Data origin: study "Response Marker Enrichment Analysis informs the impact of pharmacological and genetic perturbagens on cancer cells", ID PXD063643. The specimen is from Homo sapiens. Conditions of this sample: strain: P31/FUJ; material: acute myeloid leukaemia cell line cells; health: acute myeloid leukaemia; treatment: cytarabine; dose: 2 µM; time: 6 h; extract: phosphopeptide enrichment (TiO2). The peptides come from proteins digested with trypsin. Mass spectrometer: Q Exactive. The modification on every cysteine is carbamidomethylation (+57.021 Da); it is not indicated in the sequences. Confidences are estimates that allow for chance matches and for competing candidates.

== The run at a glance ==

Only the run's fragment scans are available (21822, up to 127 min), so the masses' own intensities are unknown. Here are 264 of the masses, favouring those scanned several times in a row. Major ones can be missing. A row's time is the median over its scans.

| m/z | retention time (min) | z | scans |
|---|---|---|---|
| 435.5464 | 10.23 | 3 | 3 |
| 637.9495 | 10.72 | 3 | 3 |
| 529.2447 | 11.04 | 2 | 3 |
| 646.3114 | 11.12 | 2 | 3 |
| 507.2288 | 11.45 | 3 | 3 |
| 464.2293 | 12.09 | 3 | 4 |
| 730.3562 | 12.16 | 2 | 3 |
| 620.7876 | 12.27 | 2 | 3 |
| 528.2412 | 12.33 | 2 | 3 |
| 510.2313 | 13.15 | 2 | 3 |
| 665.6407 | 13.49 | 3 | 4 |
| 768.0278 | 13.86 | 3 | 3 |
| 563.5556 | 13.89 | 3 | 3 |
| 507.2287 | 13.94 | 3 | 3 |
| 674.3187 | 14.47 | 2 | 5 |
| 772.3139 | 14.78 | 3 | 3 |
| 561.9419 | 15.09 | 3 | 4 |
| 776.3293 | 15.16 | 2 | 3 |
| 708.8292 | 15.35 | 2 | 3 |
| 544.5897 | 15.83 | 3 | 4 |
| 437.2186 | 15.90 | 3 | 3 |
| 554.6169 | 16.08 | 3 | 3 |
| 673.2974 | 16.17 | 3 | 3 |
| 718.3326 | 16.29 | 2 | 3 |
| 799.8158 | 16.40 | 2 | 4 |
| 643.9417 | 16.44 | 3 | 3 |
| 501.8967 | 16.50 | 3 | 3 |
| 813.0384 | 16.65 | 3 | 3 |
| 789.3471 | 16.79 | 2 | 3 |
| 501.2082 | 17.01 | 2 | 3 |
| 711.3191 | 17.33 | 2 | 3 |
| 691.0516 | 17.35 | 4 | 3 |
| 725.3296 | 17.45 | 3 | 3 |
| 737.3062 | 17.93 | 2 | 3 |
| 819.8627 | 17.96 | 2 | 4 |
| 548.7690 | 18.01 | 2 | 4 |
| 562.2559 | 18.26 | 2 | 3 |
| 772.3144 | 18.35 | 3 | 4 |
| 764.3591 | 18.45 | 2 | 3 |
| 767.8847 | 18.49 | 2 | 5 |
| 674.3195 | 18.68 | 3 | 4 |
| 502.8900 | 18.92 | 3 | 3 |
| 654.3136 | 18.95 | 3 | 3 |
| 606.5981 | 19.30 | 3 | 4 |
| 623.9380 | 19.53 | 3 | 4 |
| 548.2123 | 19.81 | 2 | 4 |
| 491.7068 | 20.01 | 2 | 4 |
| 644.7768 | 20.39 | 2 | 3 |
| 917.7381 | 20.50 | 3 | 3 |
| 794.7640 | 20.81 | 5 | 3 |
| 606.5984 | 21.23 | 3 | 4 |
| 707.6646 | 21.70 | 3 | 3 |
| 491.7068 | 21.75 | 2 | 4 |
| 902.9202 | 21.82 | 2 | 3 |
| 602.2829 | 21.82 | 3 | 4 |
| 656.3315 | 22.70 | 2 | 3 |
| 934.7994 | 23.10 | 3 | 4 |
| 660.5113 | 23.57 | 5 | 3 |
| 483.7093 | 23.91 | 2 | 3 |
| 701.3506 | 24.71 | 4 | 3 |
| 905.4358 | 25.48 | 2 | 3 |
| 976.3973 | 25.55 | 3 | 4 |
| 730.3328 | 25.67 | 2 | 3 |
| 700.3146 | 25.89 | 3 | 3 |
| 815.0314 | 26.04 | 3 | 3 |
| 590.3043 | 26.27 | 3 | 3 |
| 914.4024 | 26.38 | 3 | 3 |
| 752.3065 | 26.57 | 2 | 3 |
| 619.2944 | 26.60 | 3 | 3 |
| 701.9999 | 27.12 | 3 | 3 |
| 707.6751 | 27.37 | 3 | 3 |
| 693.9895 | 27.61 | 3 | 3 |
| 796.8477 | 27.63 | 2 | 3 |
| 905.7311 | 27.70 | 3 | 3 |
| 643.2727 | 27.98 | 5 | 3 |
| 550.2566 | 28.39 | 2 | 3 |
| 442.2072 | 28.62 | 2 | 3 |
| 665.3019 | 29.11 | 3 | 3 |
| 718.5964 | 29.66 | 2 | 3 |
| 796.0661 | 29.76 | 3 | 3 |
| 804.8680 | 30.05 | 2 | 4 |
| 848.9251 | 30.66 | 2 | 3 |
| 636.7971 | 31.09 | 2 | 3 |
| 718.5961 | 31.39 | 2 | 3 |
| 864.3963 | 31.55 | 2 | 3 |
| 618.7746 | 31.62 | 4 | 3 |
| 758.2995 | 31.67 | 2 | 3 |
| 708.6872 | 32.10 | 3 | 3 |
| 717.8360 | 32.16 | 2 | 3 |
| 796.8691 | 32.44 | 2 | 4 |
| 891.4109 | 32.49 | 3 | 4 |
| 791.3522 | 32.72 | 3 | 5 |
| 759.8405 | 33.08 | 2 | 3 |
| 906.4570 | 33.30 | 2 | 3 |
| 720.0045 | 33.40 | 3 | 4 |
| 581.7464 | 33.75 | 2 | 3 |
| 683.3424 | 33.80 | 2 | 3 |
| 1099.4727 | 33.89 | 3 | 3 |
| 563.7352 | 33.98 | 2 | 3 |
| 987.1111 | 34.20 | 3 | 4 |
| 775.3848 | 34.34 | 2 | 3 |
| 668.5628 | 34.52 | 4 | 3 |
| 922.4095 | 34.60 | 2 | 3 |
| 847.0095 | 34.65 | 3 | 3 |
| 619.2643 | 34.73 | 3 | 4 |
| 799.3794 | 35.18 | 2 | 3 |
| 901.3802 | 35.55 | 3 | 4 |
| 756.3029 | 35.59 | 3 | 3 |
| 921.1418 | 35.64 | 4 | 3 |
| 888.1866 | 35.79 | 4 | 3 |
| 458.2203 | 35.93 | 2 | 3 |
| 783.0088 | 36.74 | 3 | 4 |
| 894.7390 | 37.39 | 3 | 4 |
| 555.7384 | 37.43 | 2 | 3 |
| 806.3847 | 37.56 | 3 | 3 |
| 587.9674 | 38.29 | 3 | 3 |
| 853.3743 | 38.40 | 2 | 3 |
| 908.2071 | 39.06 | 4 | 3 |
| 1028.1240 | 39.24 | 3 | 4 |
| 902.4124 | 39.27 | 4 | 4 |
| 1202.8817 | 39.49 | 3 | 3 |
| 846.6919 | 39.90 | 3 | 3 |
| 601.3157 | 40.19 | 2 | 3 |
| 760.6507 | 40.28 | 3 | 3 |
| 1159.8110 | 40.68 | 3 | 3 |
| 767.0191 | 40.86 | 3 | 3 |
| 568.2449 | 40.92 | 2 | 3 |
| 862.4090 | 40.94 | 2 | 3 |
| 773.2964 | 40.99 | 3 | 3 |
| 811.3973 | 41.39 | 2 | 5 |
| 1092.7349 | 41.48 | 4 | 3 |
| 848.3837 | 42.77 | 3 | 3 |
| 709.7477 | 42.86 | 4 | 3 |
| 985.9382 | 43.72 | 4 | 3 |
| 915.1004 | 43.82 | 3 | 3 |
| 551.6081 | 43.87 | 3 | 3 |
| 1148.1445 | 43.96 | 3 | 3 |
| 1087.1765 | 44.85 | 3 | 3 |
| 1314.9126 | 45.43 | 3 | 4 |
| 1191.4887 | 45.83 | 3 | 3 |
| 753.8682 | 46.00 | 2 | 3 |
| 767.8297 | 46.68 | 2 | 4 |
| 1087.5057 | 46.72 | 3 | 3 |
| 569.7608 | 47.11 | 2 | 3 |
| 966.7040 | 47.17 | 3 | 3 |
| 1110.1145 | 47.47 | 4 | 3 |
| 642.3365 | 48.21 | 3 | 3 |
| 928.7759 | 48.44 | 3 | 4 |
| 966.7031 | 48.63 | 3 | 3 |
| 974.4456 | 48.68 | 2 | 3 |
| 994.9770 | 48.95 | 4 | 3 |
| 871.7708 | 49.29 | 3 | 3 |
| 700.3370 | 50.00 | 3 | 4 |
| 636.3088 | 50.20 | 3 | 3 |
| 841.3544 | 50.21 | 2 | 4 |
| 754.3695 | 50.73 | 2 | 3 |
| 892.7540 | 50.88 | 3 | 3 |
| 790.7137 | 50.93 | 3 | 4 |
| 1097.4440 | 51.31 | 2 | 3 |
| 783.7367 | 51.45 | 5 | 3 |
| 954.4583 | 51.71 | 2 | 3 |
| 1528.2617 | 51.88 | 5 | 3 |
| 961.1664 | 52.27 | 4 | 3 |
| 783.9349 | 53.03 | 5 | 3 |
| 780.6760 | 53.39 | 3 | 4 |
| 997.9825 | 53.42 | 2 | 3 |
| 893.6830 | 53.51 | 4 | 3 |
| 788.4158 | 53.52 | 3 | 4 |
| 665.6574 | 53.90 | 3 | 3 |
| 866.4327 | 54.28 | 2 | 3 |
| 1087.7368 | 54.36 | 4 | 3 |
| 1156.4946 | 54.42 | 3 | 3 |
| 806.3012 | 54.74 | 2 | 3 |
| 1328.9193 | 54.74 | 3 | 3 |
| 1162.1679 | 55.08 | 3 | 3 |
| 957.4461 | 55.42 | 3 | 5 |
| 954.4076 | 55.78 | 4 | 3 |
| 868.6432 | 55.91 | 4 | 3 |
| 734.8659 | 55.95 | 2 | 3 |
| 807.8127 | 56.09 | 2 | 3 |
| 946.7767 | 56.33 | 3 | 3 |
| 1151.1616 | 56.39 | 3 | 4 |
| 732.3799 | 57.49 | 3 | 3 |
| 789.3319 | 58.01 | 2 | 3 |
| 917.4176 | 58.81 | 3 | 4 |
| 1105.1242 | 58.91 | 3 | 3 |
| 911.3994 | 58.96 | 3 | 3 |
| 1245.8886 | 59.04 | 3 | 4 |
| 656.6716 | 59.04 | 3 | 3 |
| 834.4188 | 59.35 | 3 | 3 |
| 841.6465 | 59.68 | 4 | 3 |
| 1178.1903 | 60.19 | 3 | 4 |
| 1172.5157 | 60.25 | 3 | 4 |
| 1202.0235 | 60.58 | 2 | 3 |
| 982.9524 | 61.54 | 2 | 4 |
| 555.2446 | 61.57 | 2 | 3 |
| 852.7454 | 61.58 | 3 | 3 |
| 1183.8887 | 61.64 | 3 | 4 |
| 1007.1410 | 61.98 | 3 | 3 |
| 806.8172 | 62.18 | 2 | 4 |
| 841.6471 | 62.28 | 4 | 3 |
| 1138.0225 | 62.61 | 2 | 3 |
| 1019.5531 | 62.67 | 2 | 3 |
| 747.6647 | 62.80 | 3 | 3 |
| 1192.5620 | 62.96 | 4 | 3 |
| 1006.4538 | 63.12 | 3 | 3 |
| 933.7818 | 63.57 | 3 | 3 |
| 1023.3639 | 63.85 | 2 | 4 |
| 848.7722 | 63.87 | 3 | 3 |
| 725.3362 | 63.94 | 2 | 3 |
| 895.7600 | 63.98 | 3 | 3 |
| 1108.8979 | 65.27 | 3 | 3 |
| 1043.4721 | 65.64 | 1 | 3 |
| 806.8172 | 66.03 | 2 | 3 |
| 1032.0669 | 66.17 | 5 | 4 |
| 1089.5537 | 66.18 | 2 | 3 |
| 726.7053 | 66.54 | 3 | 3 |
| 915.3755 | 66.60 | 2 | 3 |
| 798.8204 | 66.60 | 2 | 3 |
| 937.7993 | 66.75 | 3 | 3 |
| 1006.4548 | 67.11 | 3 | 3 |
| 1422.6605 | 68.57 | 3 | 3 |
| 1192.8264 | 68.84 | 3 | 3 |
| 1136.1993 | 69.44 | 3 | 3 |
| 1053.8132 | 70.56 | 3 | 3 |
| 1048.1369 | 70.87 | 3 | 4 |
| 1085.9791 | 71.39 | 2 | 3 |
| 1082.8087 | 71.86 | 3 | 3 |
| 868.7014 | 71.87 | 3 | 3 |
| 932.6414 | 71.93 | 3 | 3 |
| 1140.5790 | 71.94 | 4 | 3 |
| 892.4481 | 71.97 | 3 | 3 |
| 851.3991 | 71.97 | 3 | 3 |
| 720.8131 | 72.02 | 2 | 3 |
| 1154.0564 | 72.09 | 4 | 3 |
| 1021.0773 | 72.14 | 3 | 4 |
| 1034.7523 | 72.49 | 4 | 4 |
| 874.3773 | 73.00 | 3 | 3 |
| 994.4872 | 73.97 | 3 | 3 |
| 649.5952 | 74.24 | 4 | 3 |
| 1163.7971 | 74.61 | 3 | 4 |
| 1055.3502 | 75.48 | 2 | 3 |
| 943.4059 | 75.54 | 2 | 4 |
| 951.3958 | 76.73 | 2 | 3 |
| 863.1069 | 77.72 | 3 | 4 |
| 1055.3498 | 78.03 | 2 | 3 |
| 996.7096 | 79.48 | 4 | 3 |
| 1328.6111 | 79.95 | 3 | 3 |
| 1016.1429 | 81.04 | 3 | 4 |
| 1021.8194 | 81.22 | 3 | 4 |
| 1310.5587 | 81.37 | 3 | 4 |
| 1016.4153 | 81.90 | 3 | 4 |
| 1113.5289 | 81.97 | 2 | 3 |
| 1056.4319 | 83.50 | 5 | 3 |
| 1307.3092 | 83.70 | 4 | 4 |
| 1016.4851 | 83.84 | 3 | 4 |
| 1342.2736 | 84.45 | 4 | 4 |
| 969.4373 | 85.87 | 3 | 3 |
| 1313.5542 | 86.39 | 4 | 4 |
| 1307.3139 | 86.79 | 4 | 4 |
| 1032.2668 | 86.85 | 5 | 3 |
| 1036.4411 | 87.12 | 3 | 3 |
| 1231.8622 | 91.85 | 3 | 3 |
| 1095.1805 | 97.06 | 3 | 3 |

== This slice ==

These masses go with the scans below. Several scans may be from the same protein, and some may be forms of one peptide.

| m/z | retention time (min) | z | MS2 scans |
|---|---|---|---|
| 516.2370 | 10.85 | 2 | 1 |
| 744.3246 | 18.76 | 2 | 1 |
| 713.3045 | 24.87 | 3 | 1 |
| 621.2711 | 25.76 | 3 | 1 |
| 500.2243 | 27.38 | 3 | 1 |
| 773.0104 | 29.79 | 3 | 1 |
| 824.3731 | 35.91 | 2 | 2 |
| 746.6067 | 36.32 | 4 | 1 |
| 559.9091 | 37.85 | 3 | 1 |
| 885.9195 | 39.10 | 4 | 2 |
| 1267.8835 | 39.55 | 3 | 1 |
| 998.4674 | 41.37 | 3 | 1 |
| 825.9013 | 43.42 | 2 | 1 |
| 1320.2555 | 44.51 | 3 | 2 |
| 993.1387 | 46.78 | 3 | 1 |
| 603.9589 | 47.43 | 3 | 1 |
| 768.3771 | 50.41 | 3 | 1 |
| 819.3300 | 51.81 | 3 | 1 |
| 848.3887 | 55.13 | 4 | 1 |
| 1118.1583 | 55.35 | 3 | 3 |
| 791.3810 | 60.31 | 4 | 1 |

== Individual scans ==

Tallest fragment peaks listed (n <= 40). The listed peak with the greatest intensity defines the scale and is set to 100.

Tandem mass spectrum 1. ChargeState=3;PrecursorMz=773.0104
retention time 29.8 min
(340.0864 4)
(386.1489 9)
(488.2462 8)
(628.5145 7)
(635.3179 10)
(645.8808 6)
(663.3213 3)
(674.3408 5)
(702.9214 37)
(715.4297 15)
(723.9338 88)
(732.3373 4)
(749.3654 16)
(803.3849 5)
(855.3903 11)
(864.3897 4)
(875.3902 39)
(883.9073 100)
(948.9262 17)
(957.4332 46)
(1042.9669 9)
Candidates, best first: no reliable match

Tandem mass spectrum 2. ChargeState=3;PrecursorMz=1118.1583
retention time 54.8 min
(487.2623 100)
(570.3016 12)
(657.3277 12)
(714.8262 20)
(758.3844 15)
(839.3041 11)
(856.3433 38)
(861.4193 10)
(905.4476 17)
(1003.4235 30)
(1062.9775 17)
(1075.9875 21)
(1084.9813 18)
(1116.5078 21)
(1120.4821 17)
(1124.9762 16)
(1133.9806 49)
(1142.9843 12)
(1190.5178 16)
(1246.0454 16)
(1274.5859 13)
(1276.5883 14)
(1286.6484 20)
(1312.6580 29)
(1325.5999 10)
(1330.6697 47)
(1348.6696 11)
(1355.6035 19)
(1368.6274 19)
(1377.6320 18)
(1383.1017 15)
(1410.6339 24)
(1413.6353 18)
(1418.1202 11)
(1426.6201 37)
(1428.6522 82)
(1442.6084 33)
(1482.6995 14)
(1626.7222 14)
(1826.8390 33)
Candidates, best first:
#1 TVAISDAAQLPHDYCTT[Phospho]PGGTLFSTT[Phospho]PGGTR [0.45]
#2 T[Phospho]VAISDAAQLPHDYCTTPGGTLFSTT[Phospho]PGGTR [0.10]
#3 TVAIS[Phospho]DAAQLPHDYCTTPGGTLFSTT[Phospho]PGGTR [0.10]
#4 TVAISDAAQLPHDYCT[Phospho]TPGGTLFSTT[Phospho]PGGTR [0.10]
Labelled peaks (best match): 487.26 y5; 1428.65 y14; 1330.67 y14-H3PO4; 856.34 y8; 1826.84 b17-H3PO4; 1003.42 y9; 1410.63 y14-H2O; 1116.51 y10; 714.83 y14++; 905.45 y9-H3PO4; 758.38 y8-H3PO4; 1482.70 b14; 1274.59 y12; 1142.98 y21-H3PO4++; 570.30 y6-H3PO4

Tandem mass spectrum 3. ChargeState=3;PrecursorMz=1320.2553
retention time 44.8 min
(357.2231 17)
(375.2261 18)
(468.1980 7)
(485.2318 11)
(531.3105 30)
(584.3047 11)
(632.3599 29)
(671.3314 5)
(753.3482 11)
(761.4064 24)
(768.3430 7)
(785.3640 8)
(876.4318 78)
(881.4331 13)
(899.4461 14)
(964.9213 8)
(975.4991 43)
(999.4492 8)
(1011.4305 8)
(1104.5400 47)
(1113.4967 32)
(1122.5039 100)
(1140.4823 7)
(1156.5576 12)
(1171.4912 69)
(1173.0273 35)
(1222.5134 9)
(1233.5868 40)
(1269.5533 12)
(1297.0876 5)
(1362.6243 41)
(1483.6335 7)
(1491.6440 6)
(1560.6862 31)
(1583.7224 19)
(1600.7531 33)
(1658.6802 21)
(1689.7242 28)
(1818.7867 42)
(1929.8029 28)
Candidates, best first:
#1 NYLHQWMCHPDQNDVIQARKAY[Phospho]DLQSDNVYR as its M+1 isotope [0.30]
#2 NY[Phospho]LHQWMCHPDQNDVIQARKAYDLQSDNVYR as its M+1 isotope [0.05]
Labelled peaks (best match): 753.35 y6

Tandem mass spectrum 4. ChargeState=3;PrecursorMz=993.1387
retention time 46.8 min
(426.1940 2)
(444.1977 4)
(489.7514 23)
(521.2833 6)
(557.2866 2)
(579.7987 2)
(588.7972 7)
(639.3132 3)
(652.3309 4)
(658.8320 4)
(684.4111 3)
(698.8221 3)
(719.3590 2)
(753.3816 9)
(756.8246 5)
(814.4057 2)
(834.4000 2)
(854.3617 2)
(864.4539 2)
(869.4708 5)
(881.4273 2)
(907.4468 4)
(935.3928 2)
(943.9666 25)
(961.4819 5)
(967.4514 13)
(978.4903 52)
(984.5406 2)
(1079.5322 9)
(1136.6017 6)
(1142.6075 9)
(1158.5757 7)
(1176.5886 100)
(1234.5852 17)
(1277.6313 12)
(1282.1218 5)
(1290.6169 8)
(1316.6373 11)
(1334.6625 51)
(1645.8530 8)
Candidates, best first:
#1 LSVGS[Phospho]VTSRPST[Phospho]PTLGTPTPQTMSVSTK [0.30]
#2 LSVGS[Phospho]VTSRPS[Phospho]TPTLGTPTPQTMSVSTK [0.15]
#3 LSVGSVTS[Phospho]RPST[Phospho]PTLGTPTPQTMSVSTK [0.10]
#4 LSVGSVT[Phospho]SRPST[Phospho]PTLGTPTPQTMSVSTK [0.10]
Labelled peaks (best match): 1176.59 y11; 978.49 y9; 1334.66 y13; 489.75 y9++; 1234.59 b12-H3PO4; 967.45 b9; 1277.63 y12; 1316.64 y13-H2O; 1079.53 y10; 753.38 y7; 1645.85 y16; 1290.62 y25-H3PO4++; 1158.58 y11-H2O; 588.80 y11++; 521.28 y5; 961.48 y9-NH3; 869.47 b9-H3PO4; 756.82 b14-H2O++; 658.83 y13-H2O++; 652.33 y6; 639.31 y12++; 881.43 y8; 814.41 y16-H2O++; 579.80 y11-H2O++

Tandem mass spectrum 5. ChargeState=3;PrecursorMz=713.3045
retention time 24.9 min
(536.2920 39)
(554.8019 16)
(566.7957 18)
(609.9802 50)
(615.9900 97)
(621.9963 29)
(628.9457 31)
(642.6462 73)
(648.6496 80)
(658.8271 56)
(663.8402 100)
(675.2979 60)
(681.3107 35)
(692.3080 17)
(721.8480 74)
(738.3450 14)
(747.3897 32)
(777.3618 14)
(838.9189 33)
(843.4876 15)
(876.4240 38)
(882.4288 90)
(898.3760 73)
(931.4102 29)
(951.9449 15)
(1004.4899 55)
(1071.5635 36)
Candidates, best first:
#1 M[Oxidation]ESSFGS[Phospho]PSKQESSESLPK [0.85]
Labelled peaks: 882.43 y17-H3PO4++; 721.85 y14-H3PO4++; 658.83 y12++; 1004.49 y9; 876.42 y8; 838.92 y16-H3PO4++; 747.39 y7; 931.41 y17++; 566.80 y10++

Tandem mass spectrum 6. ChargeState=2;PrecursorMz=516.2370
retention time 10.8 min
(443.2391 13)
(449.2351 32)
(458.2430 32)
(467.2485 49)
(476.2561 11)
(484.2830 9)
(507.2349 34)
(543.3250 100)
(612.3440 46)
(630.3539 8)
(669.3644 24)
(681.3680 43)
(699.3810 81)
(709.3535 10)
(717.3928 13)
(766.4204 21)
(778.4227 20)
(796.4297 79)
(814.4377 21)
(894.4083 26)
Candidates, best first:
#1 HPSS[Phospho]PSALR [0.60]
#2 HPS[Phospho]SPSALR [0.30]
Labelled peaks (best match): 543.33 y5; 699.38 y7-H3PO4; 796.43 y8-H3PO4; 467.25 parent-H3PO4++; 612.34 y6-H3PO4; 507.23 parent-H2O++; 894.41 y8

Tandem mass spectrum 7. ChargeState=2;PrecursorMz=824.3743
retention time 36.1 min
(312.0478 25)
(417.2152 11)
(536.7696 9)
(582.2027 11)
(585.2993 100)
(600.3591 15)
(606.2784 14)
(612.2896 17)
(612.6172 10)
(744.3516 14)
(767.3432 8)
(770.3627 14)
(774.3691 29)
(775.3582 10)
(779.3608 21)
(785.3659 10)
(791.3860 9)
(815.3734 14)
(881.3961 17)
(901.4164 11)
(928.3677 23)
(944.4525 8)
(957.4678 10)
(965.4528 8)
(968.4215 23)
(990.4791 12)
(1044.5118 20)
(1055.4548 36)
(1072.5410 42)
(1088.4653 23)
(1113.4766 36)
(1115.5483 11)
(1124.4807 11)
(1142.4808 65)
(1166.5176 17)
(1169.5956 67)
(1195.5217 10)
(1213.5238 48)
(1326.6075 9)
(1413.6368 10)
Candidates, best first:
#1 SFSLASSSNS[Phospho]PISQR [0.75]
#2 SFSLASSSNSPIS[Phospho]QR [0.25]
Labelled peaks (best match): 1142.48 y10; 1213.52 y11; 1055.45 y9; 968.42 y8; 1044.51 y10-H3PO4; 881.40 b9; 815.37 parent-H2O++; 1124.48 y10-H2O; 1115.55 y11-H3PO4; 417.22 b4-H2O; 1195.52 y11-H2O; 957.47 y9-H3PO4; 1413.64 y13; 1326.61 y12

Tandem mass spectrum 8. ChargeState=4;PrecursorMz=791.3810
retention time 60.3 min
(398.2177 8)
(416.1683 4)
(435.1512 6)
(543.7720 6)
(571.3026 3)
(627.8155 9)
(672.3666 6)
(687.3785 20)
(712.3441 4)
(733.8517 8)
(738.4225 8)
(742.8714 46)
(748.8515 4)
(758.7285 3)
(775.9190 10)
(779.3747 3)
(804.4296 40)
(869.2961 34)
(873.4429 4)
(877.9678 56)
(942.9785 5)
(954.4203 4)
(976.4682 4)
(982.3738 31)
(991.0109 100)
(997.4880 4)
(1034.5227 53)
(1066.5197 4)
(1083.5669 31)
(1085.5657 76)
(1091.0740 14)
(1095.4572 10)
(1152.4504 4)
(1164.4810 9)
Candidates, best first:
#1 RGS[Phospho]MNNELLSPEFGPVRDPLADGVEGLGR [0.90]
Labelled peaks: 991.01 y19++; 877.97 y17++; 1034.52 y20++; 804.43 y16++; 869.30 b7; 1083.57 y11; 982.37 b8; 687.38 y7; 1091.07 y21++; 775.92 y15++; 1095.46 b9; 1164.48 b10-H2O; 435.15 b7++; 873.44 y9; 997.49 b9-H3PO4

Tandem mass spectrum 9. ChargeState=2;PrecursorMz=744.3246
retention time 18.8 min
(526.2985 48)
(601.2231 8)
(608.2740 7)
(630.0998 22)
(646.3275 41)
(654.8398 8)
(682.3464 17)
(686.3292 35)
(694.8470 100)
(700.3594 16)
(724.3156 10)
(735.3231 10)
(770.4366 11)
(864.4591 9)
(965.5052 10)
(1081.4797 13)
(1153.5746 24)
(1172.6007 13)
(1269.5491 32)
Candidates, best first:
#1 AM[Oxidation]STTS[Phospho]ISSPQPGK [0.40]
#2 AM[Oxidation]STT[Phospho]SISSPQPGK [0.20]
#3 AM[Oxidation]STTSISS[Phospho]PQPGK [0.15]
#4 AM[Oxidation]STTSIS[Phospho]SPQPGK [0.05]
Labelled peaks (best match): 526.30 y5; 1269.55 y12; 682.35 y7-H2O; 700.36 y7; 1081.48 y10; 735.32 parent-H2O++

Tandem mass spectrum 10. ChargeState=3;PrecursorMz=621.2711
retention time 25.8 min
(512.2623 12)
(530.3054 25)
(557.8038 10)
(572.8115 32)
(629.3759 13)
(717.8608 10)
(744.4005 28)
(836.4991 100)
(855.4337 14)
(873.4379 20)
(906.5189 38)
Candidates, best first:
#1 SKS[Phospho]M[Oxidation]SDVSAEDVQNLR [0.25]
#2 SKSM[Oxidation]S[Phospho]DVSAEDVQNLR [0.25]
#3 S[Phospho]KSM[Oxidation]SDVSAEDVQNLR [0.25]
#4 SKSM[Oxidation]SDVS[Phospho]AEDVQNLR [0.15]
Labelled peaks (best match): 744.40 y6; 530.31 y4; 873.44 y7; 855.43 y7-H2O; 629.38 y5

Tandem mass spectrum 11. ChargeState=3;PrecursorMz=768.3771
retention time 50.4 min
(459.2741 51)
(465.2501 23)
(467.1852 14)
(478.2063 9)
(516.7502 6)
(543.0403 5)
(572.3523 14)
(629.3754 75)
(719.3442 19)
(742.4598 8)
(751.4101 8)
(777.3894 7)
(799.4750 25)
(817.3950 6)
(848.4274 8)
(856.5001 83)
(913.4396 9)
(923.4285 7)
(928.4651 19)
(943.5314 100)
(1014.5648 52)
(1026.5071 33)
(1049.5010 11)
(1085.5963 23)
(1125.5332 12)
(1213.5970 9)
Candidates, best first:
#1 GAS[Phospho]PLGPGSAAGSGAAASGGLGLGLGGR [0.60]
#2 GASPLGPGSAAGS[Phospho]GAAASGGLGLGLGGR [0.25]
#3 GASPLGPGS[Phospho]AAGSGAAASGGLGLGLGGR [0.05]
Labelled peaks (best match): 943.53 y11; 856.50 y10; 629.38 y7; 1014.56 y12; 459.27 y5; 799.48 y9; 1085.60 y13; 465.25 b6-H3PO4; 572.35 y6; 1049.50 b14-H3PO4; 742.46 y8; 848.43 b11-H3PO4; 777.39 b10-H3PO4

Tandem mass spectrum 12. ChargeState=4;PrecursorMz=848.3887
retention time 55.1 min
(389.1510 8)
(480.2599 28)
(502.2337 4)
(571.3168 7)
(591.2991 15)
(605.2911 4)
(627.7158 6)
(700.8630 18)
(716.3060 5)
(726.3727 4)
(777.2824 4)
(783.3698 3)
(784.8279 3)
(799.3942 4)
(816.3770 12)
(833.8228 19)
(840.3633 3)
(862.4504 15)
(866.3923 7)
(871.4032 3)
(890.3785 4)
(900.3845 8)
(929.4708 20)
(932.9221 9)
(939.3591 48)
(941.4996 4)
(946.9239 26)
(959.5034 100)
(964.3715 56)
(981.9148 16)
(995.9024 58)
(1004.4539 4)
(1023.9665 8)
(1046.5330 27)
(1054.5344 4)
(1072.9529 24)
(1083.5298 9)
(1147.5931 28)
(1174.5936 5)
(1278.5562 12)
Candidates, best first:
#1 RNS[Phospho]PM[Oxidation]AQT[Phospho]PPCHLPNIPGVTSPGTLIEDSK [0.90]
Labelled peaks: 959.50 y9; 995.90 b16++; 964.37 b8-H3PO4; 939.36 b15++; 480.26 y9++; 1147.59 y11; 1046.53 y10; 946.92 b16-H3PO4++; 1072.95 b18++; 833.82 b13++; 700.86 y14++; 862.45 y8; 591.30 y5; 1023.97 b18-H3PO4++; 941.50 y9-H2O; 890.38 b15-H3PO4++; 777.28 b12++; 784.83 b13-H3PO4++; 783.37 b7-H3PO4

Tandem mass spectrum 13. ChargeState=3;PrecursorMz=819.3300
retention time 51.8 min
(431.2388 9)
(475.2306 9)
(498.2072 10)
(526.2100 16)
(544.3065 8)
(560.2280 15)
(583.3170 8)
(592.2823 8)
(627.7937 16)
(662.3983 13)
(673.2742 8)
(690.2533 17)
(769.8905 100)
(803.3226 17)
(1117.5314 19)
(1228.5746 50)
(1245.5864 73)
Candidates, best first:
#1 WCNVQSTQDEFEELTM[Oxidation]S[Phospho]QK [0.40]
#2 WCNVQSTQDEFEELT[Phospho]M[Oxidation]SQK [0.15]
Labelled peaks (best match): 690.25 y5; 803.32 y6; 560.23 b4; 592.28 y5-H3PO4

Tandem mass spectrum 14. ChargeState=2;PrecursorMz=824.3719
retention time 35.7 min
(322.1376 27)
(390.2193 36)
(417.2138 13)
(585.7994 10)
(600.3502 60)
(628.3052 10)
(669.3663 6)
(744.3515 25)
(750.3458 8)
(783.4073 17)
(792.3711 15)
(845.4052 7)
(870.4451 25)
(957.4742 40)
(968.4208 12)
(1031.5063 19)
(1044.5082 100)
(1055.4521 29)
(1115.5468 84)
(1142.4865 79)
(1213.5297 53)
Candidates, best first:
#1 SFSLASSSNS[Phospho]PISQR [0.98]
Labelled peaks: 1044.51 y10-H3PO4; 1115.55 y11-H3PO4; 1142.49 y10; 600.35 y5; 1213.53 y11; 957.47 y9-H3PO4; 1055.45 y9; 322.14 b3; 870.45 y8-H3PO4; 783.41 y7-H3PO4; 417.21 b4-H2O; 968.42 y8; 669.37 y6-H3PO4

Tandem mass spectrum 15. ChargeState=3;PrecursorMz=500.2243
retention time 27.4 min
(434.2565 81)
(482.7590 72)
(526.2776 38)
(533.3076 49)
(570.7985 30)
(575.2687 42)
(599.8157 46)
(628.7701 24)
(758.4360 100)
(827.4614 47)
Candidates, best first:
#1 DSFSHS[Phospho]PGAVSSLK [0.90]
Labelled peaks: 758.44 y8; 434.26 y4; 482.76 y10-H3PO4++; 827.46 y9-H3PO4; 599.82 y12-H3PO4++; 575.27 y11++; 526.28 y11-H3PO4++

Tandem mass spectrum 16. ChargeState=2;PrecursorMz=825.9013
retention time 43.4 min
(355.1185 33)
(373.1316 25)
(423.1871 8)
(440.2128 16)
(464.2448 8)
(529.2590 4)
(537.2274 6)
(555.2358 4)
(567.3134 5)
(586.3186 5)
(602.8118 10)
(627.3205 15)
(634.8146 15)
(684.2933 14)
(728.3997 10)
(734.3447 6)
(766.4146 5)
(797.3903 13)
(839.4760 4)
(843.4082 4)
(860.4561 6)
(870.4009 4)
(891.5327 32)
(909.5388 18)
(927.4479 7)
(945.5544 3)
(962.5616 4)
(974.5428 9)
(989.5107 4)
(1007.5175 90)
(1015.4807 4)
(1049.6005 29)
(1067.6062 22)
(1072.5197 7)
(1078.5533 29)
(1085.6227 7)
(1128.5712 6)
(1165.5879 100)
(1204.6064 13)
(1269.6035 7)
Candidates, best first:
#1 EENISAPLISSS[Phospho]PVK [0.65]
#2 EENISAPLISS[Phospho]SPVK [0.15]
#3 EENISAPLIS[Phospho]SSPVK [0.10]
Labelled peaks (best match): 1165.59 y11; 1007.52 y9; 355.12 b3-H2O; 1078.55 y10; 373.13 b3; 1067.61 y11-H3PO4; 909.54 y9-H3PO4; 684.29 y6; 797.39 y7; 586.32 y6-H3PO4; 555.24 b5-H2O; 989.51 y9-H2O

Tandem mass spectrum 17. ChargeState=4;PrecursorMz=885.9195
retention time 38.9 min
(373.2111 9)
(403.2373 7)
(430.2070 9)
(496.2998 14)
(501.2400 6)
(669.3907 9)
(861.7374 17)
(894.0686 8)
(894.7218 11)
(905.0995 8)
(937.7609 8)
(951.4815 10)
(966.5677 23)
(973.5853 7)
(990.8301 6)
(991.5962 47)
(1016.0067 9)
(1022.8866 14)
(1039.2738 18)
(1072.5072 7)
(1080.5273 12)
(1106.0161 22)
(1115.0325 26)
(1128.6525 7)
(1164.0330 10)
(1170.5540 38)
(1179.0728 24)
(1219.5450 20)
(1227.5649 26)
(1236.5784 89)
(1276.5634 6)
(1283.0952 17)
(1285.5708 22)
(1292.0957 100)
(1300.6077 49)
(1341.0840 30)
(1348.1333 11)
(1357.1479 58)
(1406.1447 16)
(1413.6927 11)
Candidates, best first:
#1 GGNVFAALIQDQS[Phospho]EEEEEEEKHPPKPAKPEK [0.90]
Labelled peaks: 1236.58 y21-H3PO4++; 1357.15 y23-H3PO4++; 1300.61 y22-H3PO4++; 991.60 y9; 1341.08 y22-NH3++; 1115.03 y19-H3PO4++; 1179.07 y20-H3PO4++; 1285.57 y21++; 1219.55 y20-NH3++; 1406.14 y23++; 496.30 y9++; 1080.53 y18++; 1413.69 y24-H3PO4++; 1164.03 y19++; 951.48 y16++; 1016.01 y17++; 373.21 y3; 669.39 y6; 937.76 y23+++; 973.59 y9-H2O; 403.24 internal-FAAL; 1128.65 y10; 1276.56 y21-H2O++

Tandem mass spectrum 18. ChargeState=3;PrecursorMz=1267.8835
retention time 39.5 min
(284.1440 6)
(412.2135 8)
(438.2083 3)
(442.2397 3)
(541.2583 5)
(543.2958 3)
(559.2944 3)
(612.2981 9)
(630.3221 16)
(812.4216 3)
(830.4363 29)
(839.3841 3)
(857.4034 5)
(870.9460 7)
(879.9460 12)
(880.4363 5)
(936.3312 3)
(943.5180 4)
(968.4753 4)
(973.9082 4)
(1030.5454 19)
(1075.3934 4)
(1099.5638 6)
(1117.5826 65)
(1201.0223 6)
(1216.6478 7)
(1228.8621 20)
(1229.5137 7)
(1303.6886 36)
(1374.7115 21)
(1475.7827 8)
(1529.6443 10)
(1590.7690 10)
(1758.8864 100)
Candidates, best first:
#1 SPVQEASSATDTDTNS[Phospho]QEDPADTASVSSLSLSTGHTK [0.25]
#2 SPVQEASSATDT[Phospho]DTNSQEDPADTASVSSLSLSTGHTK [0.15]
#3 SPVQEASSATDTDT[Phospho]NSQEDPADTASVSSLSLSTGHTK [0.15]
#4 SPVQEASS[Phospho]ATDTDTNSQEDPADTASVSSLSLSTGHTK [0.10]
Labelled peaks (best match): 1758.89 y18; 1117.58 y11; 1303.69 y13; 830.44 y8; 1374.71 y14; 1030.55 y10; 630.32 y6; 879.95 y18++; 1590.77 y16; 612.30 b6; 1475.78 y15; 412.21 b4; 870.95 y18-H2O++; 1216.65 y12; 1099.56 y11-H2O; 541.26 b5; 857.40 b9; 943.52 y9; 442.24 y4; 839.38 b9-H2O; 812.42 y8-H2O; 543.30 y5; 559.29 y11++

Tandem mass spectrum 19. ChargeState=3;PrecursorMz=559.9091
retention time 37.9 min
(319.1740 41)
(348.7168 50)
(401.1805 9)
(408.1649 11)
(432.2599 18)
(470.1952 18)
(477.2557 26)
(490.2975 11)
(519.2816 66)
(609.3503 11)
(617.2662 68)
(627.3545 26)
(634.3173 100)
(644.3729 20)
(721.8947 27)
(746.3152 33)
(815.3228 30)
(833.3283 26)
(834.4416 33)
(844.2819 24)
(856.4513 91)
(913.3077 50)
Candidates, best first:
#1 REDS[Phospho]FESLDSLGSR [0.99]
Labelled peaks: 634.32 y6; 617.27 b5-H3PO4; 519.28 y5; 913.31 b7-H2O; 319.17 y3; 746.32 b6-H3PO4; 834.44 y8; 844.28 b6; 470.20 b4-H3PO4; 432.26 y4; 401.18 b3

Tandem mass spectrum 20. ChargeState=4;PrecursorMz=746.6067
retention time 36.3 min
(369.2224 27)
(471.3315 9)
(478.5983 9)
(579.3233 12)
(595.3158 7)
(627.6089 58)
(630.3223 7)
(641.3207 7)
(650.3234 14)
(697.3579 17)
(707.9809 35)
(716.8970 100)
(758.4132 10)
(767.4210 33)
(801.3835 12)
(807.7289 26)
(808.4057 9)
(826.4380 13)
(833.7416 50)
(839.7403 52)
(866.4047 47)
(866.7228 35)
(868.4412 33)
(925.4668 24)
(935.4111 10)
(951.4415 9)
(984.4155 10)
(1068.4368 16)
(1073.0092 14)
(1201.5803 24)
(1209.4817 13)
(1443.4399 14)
Candidates, best first:
#1 VSVTPPEES[Phospho]QNSDTPPRPDRLPLDEK [0.60]
#2 VSVT[Phospho]PPEESQNSDTPPRPDRLPLDEK [0.20]
#3 VS[Phospho]VTPPEESQNSDTPPRPDRLPLDEK [0.05]
Labelled peaks (best match): 716.90 y12++; 866.40 y22+++; 767.42 y13++; 868.44 y15++; 1201.58 y21-H3PO4++; 925.47 y16++; 1073.01 y18++; 579.32 internal-PDRLP; 758.41 y13-H2O++

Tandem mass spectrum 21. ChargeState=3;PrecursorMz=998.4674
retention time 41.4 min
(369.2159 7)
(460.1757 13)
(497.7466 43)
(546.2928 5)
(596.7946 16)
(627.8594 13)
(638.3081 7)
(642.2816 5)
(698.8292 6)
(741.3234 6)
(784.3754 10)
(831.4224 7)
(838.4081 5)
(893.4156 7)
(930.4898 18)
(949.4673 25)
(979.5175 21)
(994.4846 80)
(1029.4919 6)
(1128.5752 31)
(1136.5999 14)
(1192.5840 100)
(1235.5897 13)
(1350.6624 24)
Candidates, best first:
#1 LS[Phospho]VGSVTSRPST[Phospho]PTLGTPTPQTM[Oxidation]SVSTK [0.10]
#2 LSVGS[Phospho]VTSRPST[Phospho]PTLGTPTPQTM[Oxidation]SVSTK [0.10]
#3 LS[Phospho]VGSVTSRPS[Phospho]TPTLGTPTPQTM[Oxidation]SVSTK [0.05]
Labelled peaks (best match): 1192.58 y11; 994.48 y9; 497.75 y9++; 1350.66 y13; 930.49 y9-CH4SO; 596.79 y11++; 1235.59 y23++; 638.31 y12-H2O++; 831.42 y16++

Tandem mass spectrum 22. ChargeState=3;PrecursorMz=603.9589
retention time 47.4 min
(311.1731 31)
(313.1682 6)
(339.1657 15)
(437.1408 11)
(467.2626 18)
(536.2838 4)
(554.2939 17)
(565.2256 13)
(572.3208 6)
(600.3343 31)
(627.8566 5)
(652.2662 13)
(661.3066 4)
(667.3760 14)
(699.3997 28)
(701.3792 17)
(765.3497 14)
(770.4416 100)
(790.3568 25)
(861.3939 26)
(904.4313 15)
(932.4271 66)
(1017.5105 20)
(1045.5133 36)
Candidates, best first:
#1 RPMEFEAALLSPGS[Phospho]PK [0.85]
#2 RPMEFEAALLS[Phospho]PGSPK [0.05]
Labelled peaks (best match): 932.43 b8; 1045.51 b9; 861.39 b7; 790.36 b6; 1017.51 a9; 467.26 y5-H3PO4; 554.29 y6-H3PO4; 904.43 a8; 667.38 y7-H3PO4; 765.35 y7; 652.27 y6; 661.31 b5

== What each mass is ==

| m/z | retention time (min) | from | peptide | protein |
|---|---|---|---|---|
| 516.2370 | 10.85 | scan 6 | HPSS[Phospho]PSALR (site uncertain) | SORBS3 |
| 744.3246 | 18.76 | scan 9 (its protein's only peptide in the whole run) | AM[Oxidation]STTS[Phospho]ISSPQPGK (site uncertain) | DBNL (rests on one peptide) |
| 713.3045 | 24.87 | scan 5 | M[Oxidation]ESSFGS[Phospho]PSKQESSESLPK | ATF7IP |
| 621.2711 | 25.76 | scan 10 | SKS[Phospho]M[Oxidation]SDVSAEDVQNLR (site uncertain) | LMO7 |
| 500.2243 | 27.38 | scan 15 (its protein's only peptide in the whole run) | DSFSHS[Phospho]PGAVSSLK | WDCP (rests on one peptide) |
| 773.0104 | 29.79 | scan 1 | unassigned | - |
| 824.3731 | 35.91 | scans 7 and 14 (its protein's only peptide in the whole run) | SFSLASSSNS[Phospho]PISQR | OSBPL11 (rests on one peptide) |
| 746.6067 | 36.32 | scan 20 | VSVTPPEES[Phospho]QNSDTPPRPDRLPLDEK (site uncertain) | PTPN12 |
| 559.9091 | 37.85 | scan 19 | REDS[Phospho]FESLDSLGSR | LMO7 |
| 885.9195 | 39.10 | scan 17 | GGNVFAALIQDQS[Phospho]EEEEEEEKHPPKPAKPEK | ABCF1 |
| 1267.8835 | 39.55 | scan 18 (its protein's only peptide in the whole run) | SPVQEASSATDTDTNS[Phospho]QEDPADTASVSSLSLSTGHTK (only a guess) | FAM91A1, if the peptide is right (rests on one peptide) |
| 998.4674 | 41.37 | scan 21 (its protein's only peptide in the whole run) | LS[Phospho]VGSVTSRPST[Phospho]PTLGTPTPQTM[Oxidation]SVSTK (only a guess) | TAF9, if the peptide is right (rests on one peptide) |
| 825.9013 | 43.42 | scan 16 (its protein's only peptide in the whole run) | EENISAPLISSS[Phospho]PVK (site uncertain) | FRMD3 (rests on one peptide) |
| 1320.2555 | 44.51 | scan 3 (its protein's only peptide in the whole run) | NYLHQWMCHPDQNDVIQARKAY[Phospho]DLQSDNVYR as its M+1 isotope (only a guess) | NEB, if the peptide is right (rests on one peptide) |
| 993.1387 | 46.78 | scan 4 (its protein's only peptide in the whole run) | LSVGS[Phospho]VTSRPST[Phospho]PTLGTPTPQTMSVSTK (only a guess) | TAF9, if the peptide is right (rests on one peptide) |
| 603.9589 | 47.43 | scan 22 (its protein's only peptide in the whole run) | RPMEFEAALLSPGS[Phospho]PK (site uncertain) | AKIRIN1 (rests on one peptide) |
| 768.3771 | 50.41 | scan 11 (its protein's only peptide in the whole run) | GAS[Phospho]PLGPGSAAGSGAAASGGLGLGLGGR (site uncertain) | MSANTD2 (rests on one peptide) |
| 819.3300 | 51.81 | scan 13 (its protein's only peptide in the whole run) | WCNVQSTQDEFEELTM[Oxidation]S[Phospho]QK (only a guess) | DCK, if the peptide is right (rests on one peptide) |
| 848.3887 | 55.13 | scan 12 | RNS[Phospho]PM[Oxidation]AQT[Phospho]PPCHLPNIPGVTSPGTLIEDSK | EIF4EBP2 |
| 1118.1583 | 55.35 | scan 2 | TVAISDAAQLPHDYCTT[Phospho]PGGTLFSTT[Phospho]PGGTR (only a guess) | EIF4EBP2, if the peptide is right |
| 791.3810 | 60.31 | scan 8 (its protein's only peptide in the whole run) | RGS[Phospho]MNNELLSPEFGPVRDPLADGVEGLGR | PITPNM1 (rests on one peptide) |

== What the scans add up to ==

- Scans 10 and 19: 2 peptides of LIM domain only protein 7 (LMO7, Q8WWI1). These scans cover residues 243-256 and 702-717 of its 1683 residues.